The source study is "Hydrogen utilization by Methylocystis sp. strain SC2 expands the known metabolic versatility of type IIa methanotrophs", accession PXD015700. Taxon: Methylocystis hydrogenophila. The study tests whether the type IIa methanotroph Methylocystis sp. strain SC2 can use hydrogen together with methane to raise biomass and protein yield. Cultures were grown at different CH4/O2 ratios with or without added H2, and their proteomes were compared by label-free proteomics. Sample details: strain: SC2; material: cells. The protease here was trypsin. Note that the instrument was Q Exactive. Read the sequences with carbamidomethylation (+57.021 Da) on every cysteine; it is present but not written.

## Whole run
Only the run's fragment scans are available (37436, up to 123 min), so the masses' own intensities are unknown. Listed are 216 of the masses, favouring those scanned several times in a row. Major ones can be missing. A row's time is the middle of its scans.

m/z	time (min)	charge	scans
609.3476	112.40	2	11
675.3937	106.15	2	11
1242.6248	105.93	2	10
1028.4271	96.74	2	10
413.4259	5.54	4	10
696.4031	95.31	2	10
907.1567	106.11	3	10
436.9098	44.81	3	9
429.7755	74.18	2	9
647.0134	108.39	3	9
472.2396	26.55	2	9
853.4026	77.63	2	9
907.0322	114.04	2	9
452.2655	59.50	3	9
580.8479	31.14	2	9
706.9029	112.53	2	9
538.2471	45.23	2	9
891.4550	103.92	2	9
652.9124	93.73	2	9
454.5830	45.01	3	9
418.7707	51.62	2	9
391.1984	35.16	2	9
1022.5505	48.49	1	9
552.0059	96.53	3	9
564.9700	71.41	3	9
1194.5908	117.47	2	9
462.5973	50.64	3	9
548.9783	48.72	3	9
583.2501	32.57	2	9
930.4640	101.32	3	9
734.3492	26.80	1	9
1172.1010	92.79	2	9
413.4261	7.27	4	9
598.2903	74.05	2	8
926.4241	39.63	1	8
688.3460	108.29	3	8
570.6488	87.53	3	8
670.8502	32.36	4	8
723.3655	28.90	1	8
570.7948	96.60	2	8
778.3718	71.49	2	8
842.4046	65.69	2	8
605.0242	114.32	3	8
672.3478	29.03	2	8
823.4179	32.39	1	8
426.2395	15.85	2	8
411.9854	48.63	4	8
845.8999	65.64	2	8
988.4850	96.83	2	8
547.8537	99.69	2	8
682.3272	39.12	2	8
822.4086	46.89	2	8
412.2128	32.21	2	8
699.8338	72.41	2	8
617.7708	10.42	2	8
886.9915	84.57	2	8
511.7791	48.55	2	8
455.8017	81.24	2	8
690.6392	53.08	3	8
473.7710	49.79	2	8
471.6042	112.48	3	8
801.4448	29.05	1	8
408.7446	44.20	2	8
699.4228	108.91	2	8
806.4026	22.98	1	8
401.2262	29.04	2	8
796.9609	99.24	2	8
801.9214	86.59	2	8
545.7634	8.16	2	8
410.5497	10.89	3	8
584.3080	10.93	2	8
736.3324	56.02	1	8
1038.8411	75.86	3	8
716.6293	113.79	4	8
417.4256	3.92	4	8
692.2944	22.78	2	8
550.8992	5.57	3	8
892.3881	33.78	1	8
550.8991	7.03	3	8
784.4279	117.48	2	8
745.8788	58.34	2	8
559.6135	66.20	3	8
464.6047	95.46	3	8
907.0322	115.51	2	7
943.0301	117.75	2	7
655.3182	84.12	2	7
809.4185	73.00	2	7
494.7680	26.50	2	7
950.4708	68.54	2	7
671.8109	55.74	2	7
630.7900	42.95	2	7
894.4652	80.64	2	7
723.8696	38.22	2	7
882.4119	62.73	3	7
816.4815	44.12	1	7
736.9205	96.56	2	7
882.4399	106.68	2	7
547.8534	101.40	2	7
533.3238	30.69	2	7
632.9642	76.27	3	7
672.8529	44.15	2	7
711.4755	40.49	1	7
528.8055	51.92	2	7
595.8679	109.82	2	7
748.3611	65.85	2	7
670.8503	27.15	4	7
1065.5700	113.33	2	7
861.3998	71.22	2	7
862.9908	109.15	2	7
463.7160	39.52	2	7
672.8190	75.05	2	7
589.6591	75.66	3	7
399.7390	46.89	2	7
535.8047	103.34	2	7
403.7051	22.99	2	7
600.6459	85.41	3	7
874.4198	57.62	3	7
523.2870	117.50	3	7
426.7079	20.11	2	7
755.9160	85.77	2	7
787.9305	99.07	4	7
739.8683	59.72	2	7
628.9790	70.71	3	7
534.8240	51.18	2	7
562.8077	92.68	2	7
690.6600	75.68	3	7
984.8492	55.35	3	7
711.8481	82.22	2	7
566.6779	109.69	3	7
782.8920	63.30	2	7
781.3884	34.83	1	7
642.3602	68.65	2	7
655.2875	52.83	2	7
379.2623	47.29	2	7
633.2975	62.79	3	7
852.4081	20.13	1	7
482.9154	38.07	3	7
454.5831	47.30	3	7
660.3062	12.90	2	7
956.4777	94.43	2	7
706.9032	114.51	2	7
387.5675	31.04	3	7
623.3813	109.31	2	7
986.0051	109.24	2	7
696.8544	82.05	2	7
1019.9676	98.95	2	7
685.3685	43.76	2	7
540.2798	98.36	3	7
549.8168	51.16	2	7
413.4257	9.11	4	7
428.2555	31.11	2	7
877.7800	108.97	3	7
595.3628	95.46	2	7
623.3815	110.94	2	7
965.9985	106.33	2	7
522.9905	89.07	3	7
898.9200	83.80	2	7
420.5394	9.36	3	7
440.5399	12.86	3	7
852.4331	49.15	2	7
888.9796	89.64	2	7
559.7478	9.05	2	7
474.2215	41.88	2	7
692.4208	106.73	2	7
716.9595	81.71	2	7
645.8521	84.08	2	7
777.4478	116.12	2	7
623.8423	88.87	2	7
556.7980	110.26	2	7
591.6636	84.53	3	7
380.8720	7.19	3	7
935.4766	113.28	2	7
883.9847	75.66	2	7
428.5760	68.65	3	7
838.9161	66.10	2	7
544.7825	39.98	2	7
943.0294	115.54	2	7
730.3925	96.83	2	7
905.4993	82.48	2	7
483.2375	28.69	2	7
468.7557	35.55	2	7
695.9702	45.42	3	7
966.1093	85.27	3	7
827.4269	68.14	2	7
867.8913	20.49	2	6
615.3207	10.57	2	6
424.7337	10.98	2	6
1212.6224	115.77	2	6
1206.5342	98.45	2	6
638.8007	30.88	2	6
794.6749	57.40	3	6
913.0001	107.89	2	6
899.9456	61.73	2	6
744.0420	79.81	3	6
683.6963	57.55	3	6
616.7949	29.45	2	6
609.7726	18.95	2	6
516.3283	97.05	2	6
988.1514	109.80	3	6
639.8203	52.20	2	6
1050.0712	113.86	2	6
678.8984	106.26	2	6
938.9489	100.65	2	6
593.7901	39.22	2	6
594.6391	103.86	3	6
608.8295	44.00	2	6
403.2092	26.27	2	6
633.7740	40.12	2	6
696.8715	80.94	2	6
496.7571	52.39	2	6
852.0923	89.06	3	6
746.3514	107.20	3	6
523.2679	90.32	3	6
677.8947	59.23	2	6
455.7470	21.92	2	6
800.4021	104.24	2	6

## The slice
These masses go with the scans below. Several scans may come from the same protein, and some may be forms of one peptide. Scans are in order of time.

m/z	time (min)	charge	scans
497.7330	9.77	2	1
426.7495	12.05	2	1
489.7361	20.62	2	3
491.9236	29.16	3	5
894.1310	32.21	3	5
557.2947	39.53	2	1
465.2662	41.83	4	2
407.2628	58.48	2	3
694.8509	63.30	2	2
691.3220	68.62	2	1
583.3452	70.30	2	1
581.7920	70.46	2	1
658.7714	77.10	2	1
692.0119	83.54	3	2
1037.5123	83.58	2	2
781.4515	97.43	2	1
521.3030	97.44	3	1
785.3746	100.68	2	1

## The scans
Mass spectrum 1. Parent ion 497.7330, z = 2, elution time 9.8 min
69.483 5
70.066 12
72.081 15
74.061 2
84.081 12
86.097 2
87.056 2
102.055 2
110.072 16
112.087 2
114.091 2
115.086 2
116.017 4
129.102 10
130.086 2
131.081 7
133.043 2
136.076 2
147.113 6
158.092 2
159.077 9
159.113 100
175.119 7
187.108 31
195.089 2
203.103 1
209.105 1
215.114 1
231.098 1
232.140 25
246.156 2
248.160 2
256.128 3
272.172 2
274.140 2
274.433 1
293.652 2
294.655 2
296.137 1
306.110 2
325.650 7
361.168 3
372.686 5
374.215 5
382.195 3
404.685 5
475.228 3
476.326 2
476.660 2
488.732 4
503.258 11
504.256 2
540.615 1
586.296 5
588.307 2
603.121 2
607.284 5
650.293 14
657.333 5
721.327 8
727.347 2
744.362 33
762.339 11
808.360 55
Ranking:
#1 SVSAM[Oxidation]EQAR - 99%
From: Rhodanese-like domain-containing protein (EHO51_00325, A0A3G8M092, Methylocystis rosea)
Fragment assignments:
- 72.081: imm V
- 102.055: imm E
- 112.087: imm R-NH3
- 131.081: int(SA-CO)
- 158.092: y1-NH3
- 159.077: int(SA)
- 159.113: a2
- 175.119: y1
- 187.108: b2
- 246.156: y2
- 256.128: b3-H2O
- 274.140: b3
- 293.652: y5-CH4SO²⁺
- 306.110: int(SAM[Oxidation])
- 325.650: y5²⁺
- 361.168: y6²⁺
- 372.686: y7-CH4SO²⁺
- 374.215: y3
- 404.685: y7²⁺
- 488.732: p-H2O²⁺
- 503.258: y4
- 586.296: y5-CH4SO
- 650.293: y5
- 657.333: y6-CH4SO
- 721.327: y6
- 744.362: y7-CH4SO
- 808.360: y7

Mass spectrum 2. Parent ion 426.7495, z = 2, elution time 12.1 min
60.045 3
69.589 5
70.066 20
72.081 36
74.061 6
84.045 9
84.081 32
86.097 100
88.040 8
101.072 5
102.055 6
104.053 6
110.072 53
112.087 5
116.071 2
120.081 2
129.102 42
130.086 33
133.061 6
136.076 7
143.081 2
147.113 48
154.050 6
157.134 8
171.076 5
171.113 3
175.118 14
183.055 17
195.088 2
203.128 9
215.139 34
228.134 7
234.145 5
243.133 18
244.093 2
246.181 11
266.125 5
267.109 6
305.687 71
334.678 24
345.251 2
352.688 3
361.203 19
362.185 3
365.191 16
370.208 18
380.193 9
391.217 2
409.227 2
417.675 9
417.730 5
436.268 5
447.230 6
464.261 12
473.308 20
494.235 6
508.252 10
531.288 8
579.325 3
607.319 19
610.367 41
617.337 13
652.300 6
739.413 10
Ranking:
#1 IEHGAVVK - 99%
From: Uncharacterized protein (EHO51_13475, A0A3G8M985, Methylocystis rosea)
Fragment assignments:
- 72.081: imm V
- 84.045: imm E-H2O
- 84.081: imm K-NH3
- 86.097: imm L/I
- 102.055: imm E
- 110.072: imm H
- 129.102: y1-H2O
- 130.086: y1-NH3
- 147.113: y1
- 171.113: int(AV)
- 195.088: int(HG)
- 215.139: a2
- 228.134: int(GAV)
- 243.133: b2
- 246.181: y2
- 266.125: int(HGA)
- 267.109: int(EH)
- 305.687: y6²⁺
- 345.251: y3
- 361.203: y7-H2O²⁺
- 362.185: b3-H2O
- 365.191: int(HGAV)
- 370.208: y7²⁺
- 380.193: b3
- 473.308: y5
- 508.252: b5
- 579.325: a6
- 607.319: b6
- 610.367: y6
- 739.413: y7

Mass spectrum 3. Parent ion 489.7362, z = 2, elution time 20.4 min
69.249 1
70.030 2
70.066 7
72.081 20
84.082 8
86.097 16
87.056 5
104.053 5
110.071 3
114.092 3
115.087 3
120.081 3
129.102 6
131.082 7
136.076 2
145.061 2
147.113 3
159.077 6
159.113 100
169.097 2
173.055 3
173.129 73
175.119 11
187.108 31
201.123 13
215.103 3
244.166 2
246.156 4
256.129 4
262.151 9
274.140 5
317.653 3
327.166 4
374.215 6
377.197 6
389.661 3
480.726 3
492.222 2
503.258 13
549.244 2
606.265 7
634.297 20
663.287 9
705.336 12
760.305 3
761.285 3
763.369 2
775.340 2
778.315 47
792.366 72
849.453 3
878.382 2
Compared with scan 1, this peptide measures about 15.99 Da lighter. Recurring here: that scan's b2, b3, y1, y2, y3 and y4. Shifted by that mass, divided by the ion's charge: scan 1's y5 to 634.297, y5²⁺ to 317.653, y6 to 705.336, y7 to 792.366.
Ranking:
#1 SVSAMEQAR - 99%
From: Rhodanese-like domain-containing protein (EHO51_00325, A0A3G8M092, Methylocystis rosea)
Fragment assignments:
- 72.081: imm V
- 104.053: imm M
- 131.082: int(SA-CO)
- 159.077: int(SA)
- 159.113: a2
- 169.097: b2-H2O
- 175.119: y1
- 187.108: b2
- 246.156: y2
- 256.129: b3-H2O
- 274.140: b3
- 317.653: y5²⁺
- 327.166: b4-H2O
- 374.215: y3
- 503.258: y4
- 634.297: y5
- 705.336: y6
- 775.340: y7-NH3
- 792.366: y7

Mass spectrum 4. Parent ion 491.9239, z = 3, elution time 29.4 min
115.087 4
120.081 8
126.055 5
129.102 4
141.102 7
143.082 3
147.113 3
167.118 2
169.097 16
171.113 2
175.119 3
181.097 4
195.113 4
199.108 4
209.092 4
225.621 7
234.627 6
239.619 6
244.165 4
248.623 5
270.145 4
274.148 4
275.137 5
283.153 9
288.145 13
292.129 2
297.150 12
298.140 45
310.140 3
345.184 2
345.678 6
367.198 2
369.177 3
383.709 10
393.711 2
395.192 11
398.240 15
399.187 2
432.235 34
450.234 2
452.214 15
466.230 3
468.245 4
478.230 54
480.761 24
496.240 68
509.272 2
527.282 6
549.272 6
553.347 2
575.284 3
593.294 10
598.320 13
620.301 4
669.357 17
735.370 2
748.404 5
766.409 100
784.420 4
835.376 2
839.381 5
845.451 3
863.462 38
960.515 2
Ranking: none found

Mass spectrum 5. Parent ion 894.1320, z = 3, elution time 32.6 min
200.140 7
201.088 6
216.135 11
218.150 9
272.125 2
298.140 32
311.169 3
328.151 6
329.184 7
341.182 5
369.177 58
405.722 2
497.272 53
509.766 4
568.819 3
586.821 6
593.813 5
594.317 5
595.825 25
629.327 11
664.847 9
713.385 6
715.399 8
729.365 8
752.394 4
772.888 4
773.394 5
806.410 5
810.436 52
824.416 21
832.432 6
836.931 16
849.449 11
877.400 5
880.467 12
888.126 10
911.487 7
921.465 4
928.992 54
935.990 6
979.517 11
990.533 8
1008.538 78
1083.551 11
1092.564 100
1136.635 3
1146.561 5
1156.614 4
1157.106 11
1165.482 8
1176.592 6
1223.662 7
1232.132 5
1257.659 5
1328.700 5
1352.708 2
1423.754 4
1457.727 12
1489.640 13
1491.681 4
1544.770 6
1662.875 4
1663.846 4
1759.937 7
Ranking: no peptide assigned

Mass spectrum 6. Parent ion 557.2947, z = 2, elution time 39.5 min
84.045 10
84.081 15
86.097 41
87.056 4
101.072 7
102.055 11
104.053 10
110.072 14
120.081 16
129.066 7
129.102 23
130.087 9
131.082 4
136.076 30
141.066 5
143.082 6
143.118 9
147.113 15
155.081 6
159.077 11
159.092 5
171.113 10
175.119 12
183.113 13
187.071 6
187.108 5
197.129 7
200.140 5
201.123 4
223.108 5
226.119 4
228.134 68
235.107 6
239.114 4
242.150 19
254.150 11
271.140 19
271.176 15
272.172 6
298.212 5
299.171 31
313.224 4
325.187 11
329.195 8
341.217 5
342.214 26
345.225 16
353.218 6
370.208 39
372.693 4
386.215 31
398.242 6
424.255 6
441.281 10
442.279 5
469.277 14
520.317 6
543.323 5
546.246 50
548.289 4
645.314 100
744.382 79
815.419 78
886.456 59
Ranking:
#1 AGVAAVVCGPGR - 99%
From: Acetylornithine deacetylase (argE, A0ABX6EDF5, Methylocystis rosea)
Fragment assignments:
- 101.072: a2
- 129.066: b2
- 143.082: int(AA)
- 143.118: int(VA-CO)
- 155.081: int(GP)
- 171.113: int(VA)
- 175.119: y1
- 200.140: a3
- 228.134: b3
- 242.150: int(VAA)
- 271.176: a4
- 299.171: b4
- 329.195: y3
- 341.217: int(VAAV)
- 342.214: a5
- 370.208: b5
- 372.693: y7²⁺
- 386.215: y4
- 441.281: a6
- 469.277: b6
- 546.246: y5
- 548.289: p-H2O²⁺
- 645.314: y6
- 744.382: y7
- 815.419: y8
- 886.456: y9

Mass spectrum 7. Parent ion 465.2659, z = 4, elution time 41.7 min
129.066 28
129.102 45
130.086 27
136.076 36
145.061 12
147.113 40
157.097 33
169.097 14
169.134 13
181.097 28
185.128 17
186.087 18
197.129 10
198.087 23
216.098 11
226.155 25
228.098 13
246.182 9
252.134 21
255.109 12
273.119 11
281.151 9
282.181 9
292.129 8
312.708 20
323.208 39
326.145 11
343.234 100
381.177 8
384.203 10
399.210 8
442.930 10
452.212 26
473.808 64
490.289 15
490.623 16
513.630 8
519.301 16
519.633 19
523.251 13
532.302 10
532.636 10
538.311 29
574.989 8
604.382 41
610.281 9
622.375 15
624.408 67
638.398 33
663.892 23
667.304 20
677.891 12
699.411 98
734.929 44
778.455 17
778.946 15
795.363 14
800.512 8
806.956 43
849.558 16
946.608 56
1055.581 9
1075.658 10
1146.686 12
Ranking: not identified

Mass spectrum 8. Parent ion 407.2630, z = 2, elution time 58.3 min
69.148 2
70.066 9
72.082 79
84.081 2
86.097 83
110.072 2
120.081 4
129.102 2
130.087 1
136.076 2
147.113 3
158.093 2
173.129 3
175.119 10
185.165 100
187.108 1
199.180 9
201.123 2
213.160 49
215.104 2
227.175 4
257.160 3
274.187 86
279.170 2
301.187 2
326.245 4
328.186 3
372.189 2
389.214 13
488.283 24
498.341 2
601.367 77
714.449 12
Ranking:
#1 VLLVDVR - 99%
From: Rhodanese-like domain-containing protein (EHO51_00325, A0A3G8M092, Methylocystis rosea)
Fragment assignments:
- 72.082: imm V
- 86.097: imm L/I
- 158.093: y1-NH3
- 175.119: y1
- 185.165: a2
- 187.108: int(VD-CO)
- 199.180: int(LL-CO)
- 213.160: b2
- 215.104: int(VD)
- 227.175: int(LL)
- 257.160: y2-NH3
- 274.187: y2
- 301.187: y5²⁺
- 326.245: b3
- 328.186: int(LVD)
- 372.189: y3-NH3
- 389.214: y3
- 488.283: y4
- 601.367: y5
- 714.449: y6

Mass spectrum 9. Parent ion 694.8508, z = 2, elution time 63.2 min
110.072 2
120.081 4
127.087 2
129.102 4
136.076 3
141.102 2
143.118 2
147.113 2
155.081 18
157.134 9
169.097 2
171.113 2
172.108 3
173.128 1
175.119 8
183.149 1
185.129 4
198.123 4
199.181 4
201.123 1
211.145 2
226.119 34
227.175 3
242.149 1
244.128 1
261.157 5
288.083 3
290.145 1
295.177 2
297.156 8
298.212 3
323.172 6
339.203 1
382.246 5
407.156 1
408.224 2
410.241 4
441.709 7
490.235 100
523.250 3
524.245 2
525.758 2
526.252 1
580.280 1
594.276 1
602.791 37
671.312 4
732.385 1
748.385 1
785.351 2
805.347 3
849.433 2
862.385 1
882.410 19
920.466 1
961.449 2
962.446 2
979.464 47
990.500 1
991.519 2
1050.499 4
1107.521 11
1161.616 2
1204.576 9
Ranking:
#1 ALPGAPPNFAYDR - 99%
From: Acetylornithine deacetylase (argE, A0ABX6EDF5, Methylocystis rosea)
Fragment assignments:
- 120.081: imm F
- 127.087: int(PG-CO)
- 136.076: imm Y
- 141.102: int(AP-CO)
- 155.081: int(PG)
- 157.134: a2
- 169.097: int(AP)
- 175.119: y1
- 183.149: int(LP-CO)
- 185.129: b2
- 211.145: int(LP)
- 226.119: int(PGA)
- 290.145: y2
- 323.172: int(PGAP)
- 339.203: b4
- 382.246: a5
- 410.241: b5
- 441.709: y7²⁺
- 490.235: y8²⁺
- 524.245: y4
- 525.758: y9²⁺
- 594.276: y11-NH3²⁺
- 602.791: y11²⁺
- 671.312: y5
- 785.351: y6
- 882.410: y7
- 961.449: y8-H2O
- 962.446: y8-NH3
- 979.464: y8
- 1050.499: y9
- 1107.521: y10
- 1204.576: y11

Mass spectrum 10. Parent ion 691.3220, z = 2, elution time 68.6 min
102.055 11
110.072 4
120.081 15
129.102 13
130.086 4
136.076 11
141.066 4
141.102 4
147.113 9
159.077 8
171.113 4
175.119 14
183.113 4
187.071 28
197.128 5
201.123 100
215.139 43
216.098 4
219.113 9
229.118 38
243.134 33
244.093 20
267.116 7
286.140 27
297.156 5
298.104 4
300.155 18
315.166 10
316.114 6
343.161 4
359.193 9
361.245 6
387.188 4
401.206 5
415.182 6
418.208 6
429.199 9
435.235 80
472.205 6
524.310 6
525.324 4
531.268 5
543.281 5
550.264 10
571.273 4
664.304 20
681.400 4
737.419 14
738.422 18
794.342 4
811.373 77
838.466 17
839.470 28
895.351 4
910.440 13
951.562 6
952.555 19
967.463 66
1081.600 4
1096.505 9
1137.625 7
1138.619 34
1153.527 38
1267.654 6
Ranking:
#1 DLGEGVFNDPYR - 99%
From: Uncharacterized protein (EHO51_13475, A0A3G8M985, Methylocystis rosea)
Fragment assignments:
- 102.055: imm E
- 120.081: imm F
- 136.076: imm Y
- 159.077: int(GE-CO)
- 171.113: int(LG)
- 175.119: y1
- 187.071: int(GE)
- 201.123: a2
- 229.118: b2
- 244.093: int(GEG)
- 286.140: b3
- 343.161: int(GEGV)
- 387.188: a4
- 415.182: b4
- 418.208: y3-NH3
- 435.235: y3
- 472.205: b5
- 543.281: a6
- 550.264: y4
- 571.273: b6
- 664.304: y5
- 794.342: y6-NH3
- 811.373: y6
- 910.440: y7
- 967.463: y8
- 1096.505: y9
- 1153.527: y10
Probably mixed in: LEGELTGGVYTLK, 2+, precursor 690.37. Ions: y1 147.113, b2 243.134, b3 300.155, y3 361.245, b4 429.199, y4 524.310, y7 737.419, y8 838.466

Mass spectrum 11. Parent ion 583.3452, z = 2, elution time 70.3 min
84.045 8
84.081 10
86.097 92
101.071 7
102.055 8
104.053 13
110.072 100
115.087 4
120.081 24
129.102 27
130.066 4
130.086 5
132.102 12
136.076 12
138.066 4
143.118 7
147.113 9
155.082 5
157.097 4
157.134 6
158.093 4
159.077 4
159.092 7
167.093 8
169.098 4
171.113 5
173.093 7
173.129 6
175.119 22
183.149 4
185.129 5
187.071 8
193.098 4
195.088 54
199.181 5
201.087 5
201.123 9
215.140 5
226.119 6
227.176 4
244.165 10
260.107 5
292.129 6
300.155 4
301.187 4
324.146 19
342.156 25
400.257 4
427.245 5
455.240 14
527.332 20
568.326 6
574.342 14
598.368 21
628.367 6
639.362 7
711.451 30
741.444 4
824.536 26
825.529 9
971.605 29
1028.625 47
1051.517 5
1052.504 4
Ranking:
#1 HGFLLAPALAR - 99%
From: Glycine oxidase ThiO (thiO, A0A9W6GXN4, Methylocystis echinoides)
Fragment assignments:
- 86.097: imm L/I
- 110.072: imm H
- 120.081: imm F
- 157.134: int(LA-CO)
- 158.093: y1-NH3
- 167.093: a2
- 169.098: int(AP)
- 175.119: y1
- 185.129: int(LA)
- 195.088: b2
- 199.181: int(LL-CO)
- 227.176: int(LL)
- 324.146: b3-H2O
- 342.156: b3
- 427.245: a4
- 455.240: b4
- 527.332: y5
- 568.326: b5
- 574.342: p-H2O²⁺
- 598.368: y6
- 639.362: b6
- 711.451: y7
- 824.536: y8
- 971.605: y9
- 1028.625: y10

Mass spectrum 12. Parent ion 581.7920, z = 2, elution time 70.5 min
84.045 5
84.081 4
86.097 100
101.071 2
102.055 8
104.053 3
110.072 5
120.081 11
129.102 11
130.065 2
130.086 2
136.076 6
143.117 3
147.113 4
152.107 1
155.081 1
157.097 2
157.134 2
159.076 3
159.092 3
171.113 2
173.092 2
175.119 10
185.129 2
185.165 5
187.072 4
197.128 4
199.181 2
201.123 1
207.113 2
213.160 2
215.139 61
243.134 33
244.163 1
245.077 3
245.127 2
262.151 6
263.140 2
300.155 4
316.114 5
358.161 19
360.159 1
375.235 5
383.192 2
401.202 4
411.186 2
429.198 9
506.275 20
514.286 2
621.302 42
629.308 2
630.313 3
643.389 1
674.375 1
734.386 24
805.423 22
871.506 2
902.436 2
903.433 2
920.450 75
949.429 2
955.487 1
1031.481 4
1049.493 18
Ranking:
#1 LEDAIDMLSR - 99%
From: Acetylornithine deacetylase (argE, A0ABX6EDF5, Methylocystis rosea)
Fragment assignments:
- 84.045: imm E-H2O
- 86.097: imm L/I
- 102.055: imm E
- 104.053: imm M
- 157.134: int(AI-CO)
- 159.076: int(DA-CO)
- 175.119: y1
- 185.129: int(AI)
- 187.072: int(DA)
- 201.123: int(LS)
- 215.139: a2
- 243.134: b2
- 245.077: int(ED)
- 245.127: y2-NH3
- 262.151: y2
- 300.155: int(DAI)
- 316.114: int(EDA)
- 358.161: b3
- 360.159: int(IDM)
- 375.235: y3
- 401.202: a4
- 411.186: b4-H2O
- 429.198: b4
- 506.275: y4
- 621.302: y5
- 734.386: y6
- 805.423: y7
- 902.436: y8-H2O
- 903.433: y8-H2O+i
- 920.450: y8
- 1031.481: y9-H2O
- 1049.493: y9

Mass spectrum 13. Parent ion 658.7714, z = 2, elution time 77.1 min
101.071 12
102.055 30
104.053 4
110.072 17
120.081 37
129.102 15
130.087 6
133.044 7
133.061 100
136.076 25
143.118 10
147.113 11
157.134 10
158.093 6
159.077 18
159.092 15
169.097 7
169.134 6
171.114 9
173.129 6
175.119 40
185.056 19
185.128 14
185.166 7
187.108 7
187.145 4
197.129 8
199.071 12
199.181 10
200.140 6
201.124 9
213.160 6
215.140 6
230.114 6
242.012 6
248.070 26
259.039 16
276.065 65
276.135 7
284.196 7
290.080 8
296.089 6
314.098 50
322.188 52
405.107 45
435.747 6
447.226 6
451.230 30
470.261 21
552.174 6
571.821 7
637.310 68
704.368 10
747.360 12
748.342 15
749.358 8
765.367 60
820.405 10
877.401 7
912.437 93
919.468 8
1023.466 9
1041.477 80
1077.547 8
Ranking:
#1 DCEFQWEFR - 99%
From: Acetylornithine deacetylase (argE, A0ABX6EDF5, Methylocystis rosea)
Fragment assignments:
- 101.071: imm Q
- 102.055: imm E
- 120.081: imm F
- 133.044: imm C(cam)
- 158.093: y1-NH3
- 159.092: imm W
- 175.119: y1
- 248.070: a2
- 276.065: b2
- 276.135: int(FQ)
- 290.080: int(CE)
- 322.188: y2
- 405.107: b3
- 451.230: y3
- 552.174: b4
- 637.310: y4
- 747.360: y5-H2O
- 748.342: y5-NH3
- 765.367: y5
- 912.437: y6
- 1023.466: y7-H2O
- 1041.477: y7

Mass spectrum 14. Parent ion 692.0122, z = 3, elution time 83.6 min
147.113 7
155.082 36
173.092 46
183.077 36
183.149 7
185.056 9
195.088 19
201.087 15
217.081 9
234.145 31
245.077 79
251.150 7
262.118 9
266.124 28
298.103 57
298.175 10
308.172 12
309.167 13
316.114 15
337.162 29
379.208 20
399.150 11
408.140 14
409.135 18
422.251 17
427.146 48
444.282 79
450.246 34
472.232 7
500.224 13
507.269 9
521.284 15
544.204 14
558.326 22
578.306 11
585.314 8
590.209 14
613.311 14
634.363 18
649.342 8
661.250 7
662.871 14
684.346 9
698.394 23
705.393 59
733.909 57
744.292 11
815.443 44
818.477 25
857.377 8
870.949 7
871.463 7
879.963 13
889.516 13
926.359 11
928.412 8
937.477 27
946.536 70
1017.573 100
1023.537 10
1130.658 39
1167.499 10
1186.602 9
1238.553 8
Ranking:
#1 EADEYAAGHIAGALFNPLSK - 99%
From: Rhodanese-like domain-containing protein (EHO51_00325, A0A3G8M092, Methylocystis rosea)
Fragment assignments:
- 147.113: y1
- 173.092: a2
- 183.077: b2-H2O
- 195.088: int(GH)
- 201.087: b2
- 217.081: int(DE-CO)
- 234.145: y2
- 245.077: int(DE)
- 251.150: int(HI)
- 262.118: int(FN)
- 266.124: int(AGH)
- 298.103: b3-H2O
- 298.175: int(PLS)
- 308.172: int(GHI)
- 316.114: b3
- 337.162: int(AAGH)
- 379.208: int(AGHI)
- 408.140: int(DEY)
- 427.146: b4-H2O
- 444.282: y4
- 558.326: y5
- 590.209: b5-H2O
- 634.363: y12²⁺
- 661.250: b6-H2O
- 662.871: y13²⁺
- 698.394: y14²⁺
- 705.393: y6
- 733.909: y15²⁺
- 815.443: y16²⁺
- 818.477: y7
- 879.963: y17²⁺
- 889.516: y8
- 926.359: b9-H2O
- 937.477: y18²⁺
- 946.536: y9
- 1017.573: y10
- 1130.658: y11
- 1167.499: b12-H2O
- 1238.553: b13-H2O

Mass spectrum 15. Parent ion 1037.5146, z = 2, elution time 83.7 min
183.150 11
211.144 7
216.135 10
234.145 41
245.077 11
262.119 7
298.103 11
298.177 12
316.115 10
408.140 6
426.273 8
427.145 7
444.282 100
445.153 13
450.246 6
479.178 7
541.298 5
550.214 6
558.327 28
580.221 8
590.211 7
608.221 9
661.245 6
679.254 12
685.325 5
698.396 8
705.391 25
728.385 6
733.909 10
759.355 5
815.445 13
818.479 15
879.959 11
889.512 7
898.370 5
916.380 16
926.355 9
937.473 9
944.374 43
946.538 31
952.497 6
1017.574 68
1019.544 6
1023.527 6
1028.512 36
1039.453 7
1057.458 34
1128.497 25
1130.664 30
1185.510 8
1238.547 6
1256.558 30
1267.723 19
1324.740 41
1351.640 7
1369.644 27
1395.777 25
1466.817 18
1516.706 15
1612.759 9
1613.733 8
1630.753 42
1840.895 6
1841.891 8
The same neutral mass as scan 14, at another charge and at about the same time. The peaks in common include that scan's y9, y10, y11, y14²⁺, y15²⁺, y16²⁺, y17²⁺ and y18²⁺.
Ranking:
#1 EADEYAAGHIAGALFNPLSK - 99%
From: Rhodanese-like domain-containing protein (EHO51_00325, A0A3G8M092, Methylocystis rosea)
Fragment assignments:
- 183.150: int(PL-CO)
- 211.144: int(PL)
- 216.135: y2-H2O
- 234.145: y2
- 245.077: int(DE)
- 262.119: int(FN)
- 298.103: b3-H2O
- 298.177: int(PLS)
- 316.115: b3
- 408.140: int(DEY)
- 426.273: y4-H2O
- 427.145: b4-H2O
- 444.282: y4
- 445.153: b4
- 479.178: int(ADEY)
- 541.298: y5-NH3
- 558.327: y5
- 590.211: b5-H2O
- 608.221: b5
- 661.245: b6-H2O
- 679.254: b6
- 685.325: b14²⁺
- 698.396: y14²⁺
- 705.391: y6
- 733.909: y15²⁺
- 815.445: y16²⁺
- 818.479: y7
- 879.959: y17²⁺
- 889.512: y8
- 916.380: a9
- 926.355: b9-H2O
- 937.473: y18²⁺
- 944.374: b9
- 946.538: y9
- 1017.574: y10
- 1028.512: p-H2O²⁺
- 1039.453: b10-H2O
- 1057.458: b10
- 1128.497: b11
- 1130.664: y11
- 1185.510: b12
- 1238.547: b13-H2O
- 1256.558: b13
- 1267.723: y12
- 1324.740: y13
- 1351.640: b14-H2O
- 1369.644: b14
- 1395.777: y14
- 1466.817: y15
- 1516.706: b15
- 1612.759: b16-H2O
- 1613.733: b16-NH3
- 1630.753: b16
- 1840.895: b18
- 1841.891: b18+i

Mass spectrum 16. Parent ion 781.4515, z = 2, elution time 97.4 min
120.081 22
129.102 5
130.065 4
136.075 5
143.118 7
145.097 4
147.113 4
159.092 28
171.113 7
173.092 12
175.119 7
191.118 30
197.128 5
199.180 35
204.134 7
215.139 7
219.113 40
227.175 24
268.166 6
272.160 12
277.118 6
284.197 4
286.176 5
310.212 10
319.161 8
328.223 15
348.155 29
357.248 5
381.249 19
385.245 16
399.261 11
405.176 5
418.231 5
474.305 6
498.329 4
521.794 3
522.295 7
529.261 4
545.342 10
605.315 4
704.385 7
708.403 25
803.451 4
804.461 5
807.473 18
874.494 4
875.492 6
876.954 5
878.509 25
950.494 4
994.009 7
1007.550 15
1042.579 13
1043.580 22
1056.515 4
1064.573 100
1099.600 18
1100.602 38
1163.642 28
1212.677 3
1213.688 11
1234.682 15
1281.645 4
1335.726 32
Ranking:
#1 IITAVGEAVYASIVR - 99%
From: Uncharacterized protein (EHO51_13475, A0A3G8M985, Methylocystis rosea)
Fragment assignments:
- 136.075: imm Y
- 143.118: int(AV-CO)
- 145.097: int(TA-CO)
- 171.113: int(AV)
- 173.092: int(TA)
- 175.119: y1
- 197.128: int(IT-H2O)
- 199.180: a2
- 215.139: int(IT)
- 227.175: b2
- 268.166: int(ITA-H2O)
- 272.160: int(TAV)
- 286.176: int(ITA)
- 310.212: b3-H2O
- 328.223: b3
- 381.249: b4-H2O
- 385.245: int(ITAV)
- 399.261: b4
- 474.305: y4
- 498.329: b5
- 545.342: y5
- 708.403: y6
- 807.473: y7
- 878.509: y8
- 1007.550: y9
- 1064.573: y10
- 1163.642: y11
- 1234.682: y12
- 1335.726: y13
Probably mixed in: AFEIGAPAVVEEVTK, 2+, precursor 780.42. Ions: y1 147.113, b2 219.113, b3 348.155, y5 605.315, y6 704.385, y7 803.451, y8 874.494, y10 1042.579, y11 1099.600, y12 1212.677

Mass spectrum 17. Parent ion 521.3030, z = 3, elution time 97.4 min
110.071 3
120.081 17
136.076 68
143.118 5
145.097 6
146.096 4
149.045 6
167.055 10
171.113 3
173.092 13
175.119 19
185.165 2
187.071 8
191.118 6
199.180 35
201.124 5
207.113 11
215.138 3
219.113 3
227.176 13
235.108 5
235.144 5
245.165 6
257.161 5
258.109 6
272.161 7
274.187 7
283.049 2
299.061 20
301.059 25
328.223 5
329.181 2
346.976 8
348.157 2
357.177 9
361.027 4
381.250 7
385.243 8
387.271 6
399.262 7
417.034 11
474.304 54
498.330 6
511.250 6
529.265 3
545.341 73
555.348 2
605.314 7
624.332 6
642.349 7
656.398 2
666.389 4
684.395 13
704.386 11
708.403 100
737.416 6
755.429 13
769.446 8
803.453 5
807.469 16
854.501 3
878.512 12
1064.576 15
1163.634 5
Same neutral mass as scan 16, in a different charge state and at about the same time. Recurring here: scan 16's y1, y4, y5, y6, y7, y8, y10 and y11.
Ranking:
#1 IITAVGEAVYASIVR - 99%
From: Uncharacterized protein (EHO51_13475, A0A3G8M985, Methylocystis rosea)
Fragment assignments:
- 136.076: imm Y
- 143.118: int(AV-CO)
- 145.097: int(TA-CO)
- 171.113: int(AV)
- 173.092: int(TA)
- 175.119: y1
- 187.071: int(GE)
- 199.180: a2
- 201.124: int(SI)
- 207.113: int(YA-CO)
- 215.138: int(IT)
- 227.176: b2
- 235.108: int(YA)
- 257.161: y2-NH3
- 258.109: int(GEA)
- 272.161: int(TAV)
- 274.187: y2
- 328.223: b3
- 329.181: int(TAVG)
- 357.177: int(AVGE)
- 381.250: b4-H2O
- 385.243: int(ITAV)
- 387.271: y3
- 399.262: b4
- 474.304: y4
- 498.330: b5
- 545.341: y5
- 555.348: b6
- 656.398: a7
- 666.389: b7-H2O
- 684.395: b7
- 708.403: y6
- 737.416: b8-H2O
- 755.429: b8
- 807.469: y7
- 854.501: b9
- 878.512: y8
- 1064.576: y10
- 1163.634: y11
Probably mixed in: AFEIGAPAVVEEVTK, 3+, precursor 520.61. Ions: b2 219.113, b3 348.157, y5 605.314, y6 704.386, y7 803.453

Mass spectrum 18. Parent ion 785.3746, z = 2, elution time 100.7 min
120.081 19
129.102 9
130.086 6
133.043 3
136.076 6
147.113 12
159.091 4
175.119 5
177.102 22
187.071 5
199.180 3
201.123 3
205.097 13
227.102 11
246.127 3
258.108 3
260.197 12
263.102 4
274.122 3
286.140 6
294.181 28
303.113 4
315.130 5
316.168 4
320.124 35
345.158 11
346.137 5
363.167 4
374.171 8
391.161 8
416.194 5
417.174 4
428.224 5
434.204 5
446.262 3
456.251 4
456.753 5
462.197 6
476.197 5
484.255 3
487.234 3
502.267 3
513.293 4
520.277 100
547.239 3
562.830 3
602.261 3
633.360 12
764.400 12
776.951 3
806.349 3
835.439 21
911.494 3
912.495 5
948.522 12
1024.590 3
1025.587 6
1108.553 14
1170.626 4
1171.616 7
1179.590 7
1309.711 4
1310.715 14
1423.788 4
Ranking:
#1 GFDAACLAMIPEFK - 99%
From: Acetylornithine deacetylase (argE, A0ABX6EDF5, Methylocystis rosea)
Fragment assignments:
- 120.081: imm F
- 129.102: y1-H2O
- 130.086: y1-NH3
- 133.043: imm C(cam)
- 147.113: y1
- 177.102: a2
- 187.071: int(DA)
- 205.097: b2
- 227.102: int(PE)
- 246.127: int(CL-CO)
- 258.108: int(DAA)
- 263.102: int(FD)
- 274.122: int(CL)
- 294.181: y2
- 303.113: int(AAC)
- 316.168: int(LAM)
- 320.124: b3
- 345.158: int(ACL)
- 363.167: a4
- 374.171: int(PEF)
- 391.161: b4
- 416.194: int(AACL)
- 434.204: a5
- 462.197: b5
- 476.197: int(CLAM)
- 502.267: y4-H2O
- 520.277: y4
- 633.360: y5
- 764.400: y6
- 806.349: b8
- 835.439: y7
- 948.522: y8
- 1108.553: y9
- 1179.590: y10
Probably mixed in: RGVDLAVEAIVADLK, 2+, precursor 784.95. Ions: y2 260.197, b4 428.224, y4 446.262, b9 911.494, b13 1309.711

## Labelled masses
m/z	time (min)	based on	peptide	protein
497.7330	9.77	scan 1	SVSAM[Oxidation]EQAR	Rhodanese-like domain-containing protein (A0A3G8M092)
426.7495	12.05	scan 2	IEHGAVVK	Uncharacterized protein (A0A3G8M985)
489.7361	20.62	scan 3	SVSAMEQAR	Rhodanese-like domain-containing protein (A0A3G8M092)
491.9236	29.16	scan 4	unassigned	-
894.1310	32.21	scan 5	unassigned	-
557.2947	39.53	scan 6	AGVAAVVCGPGR	argE
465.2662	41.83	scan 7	unassigned	-
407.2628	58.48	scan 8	VLLVDVR	Rhodanese-like domain-containing protein (A0A3G8M092)
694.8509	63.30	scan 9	ALPGAPPNFAYDR	argE
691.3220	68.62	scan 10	DLGEGVFNDPYR	Uncharacterized protein (A0A3G8M985)
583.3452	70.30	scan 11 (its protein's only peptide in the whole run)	HGFLLAPALAR	thiO (rests on one peptide)
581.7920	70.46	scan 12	LEDAIDMLSR	argE
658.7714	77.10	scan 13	DCEFQWEFR	argE
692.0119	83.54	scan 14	EADEYAAGHIAGALFNPLSK	Rhodanese-like domain-containing protein (A0A3G8M092)
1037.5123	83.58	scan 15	EADEYAAGHIAGALFNPLSK	Rhodanese-like domain-containing protein (A0A3G8M092)
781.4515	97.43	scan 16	IITAVGEAVYASIVR	Uncharacterized protein (A0A3G8M985)
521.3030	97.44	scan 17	IITAVGEAVYASIVR	Uncharacterized protein (A0A3G8M985)
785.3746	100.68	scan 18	GFDAACLAMIPEFK	argE

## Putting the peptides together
- Scans 1, 3, 8, 14 and 15: 3 peptides of Rhodanese-like domain-containing protein (EHO51_00325, A0A3G8M092, Methylocystis rosea). These scans cover residues 24-50 and 75-83 of its 112 residues.
- Scans 2, 10, 16 and 17: 3 peptides of Uncharacterized protein (EHO51_13475, A0A3G8M985, Methylocystis rosea). These scans cover residues 53-60, 166-180 and 254-265 of its 291 residues.
- Scans 6, 9, 12, 13 and 18: 5 peptides of Acetylornithine deacetylase (argE, A0ABX6EDF5, Methylocystis rosea). These scans cover residues 4-13, 108-121, 253-274 and 342-353 of its 385 residues.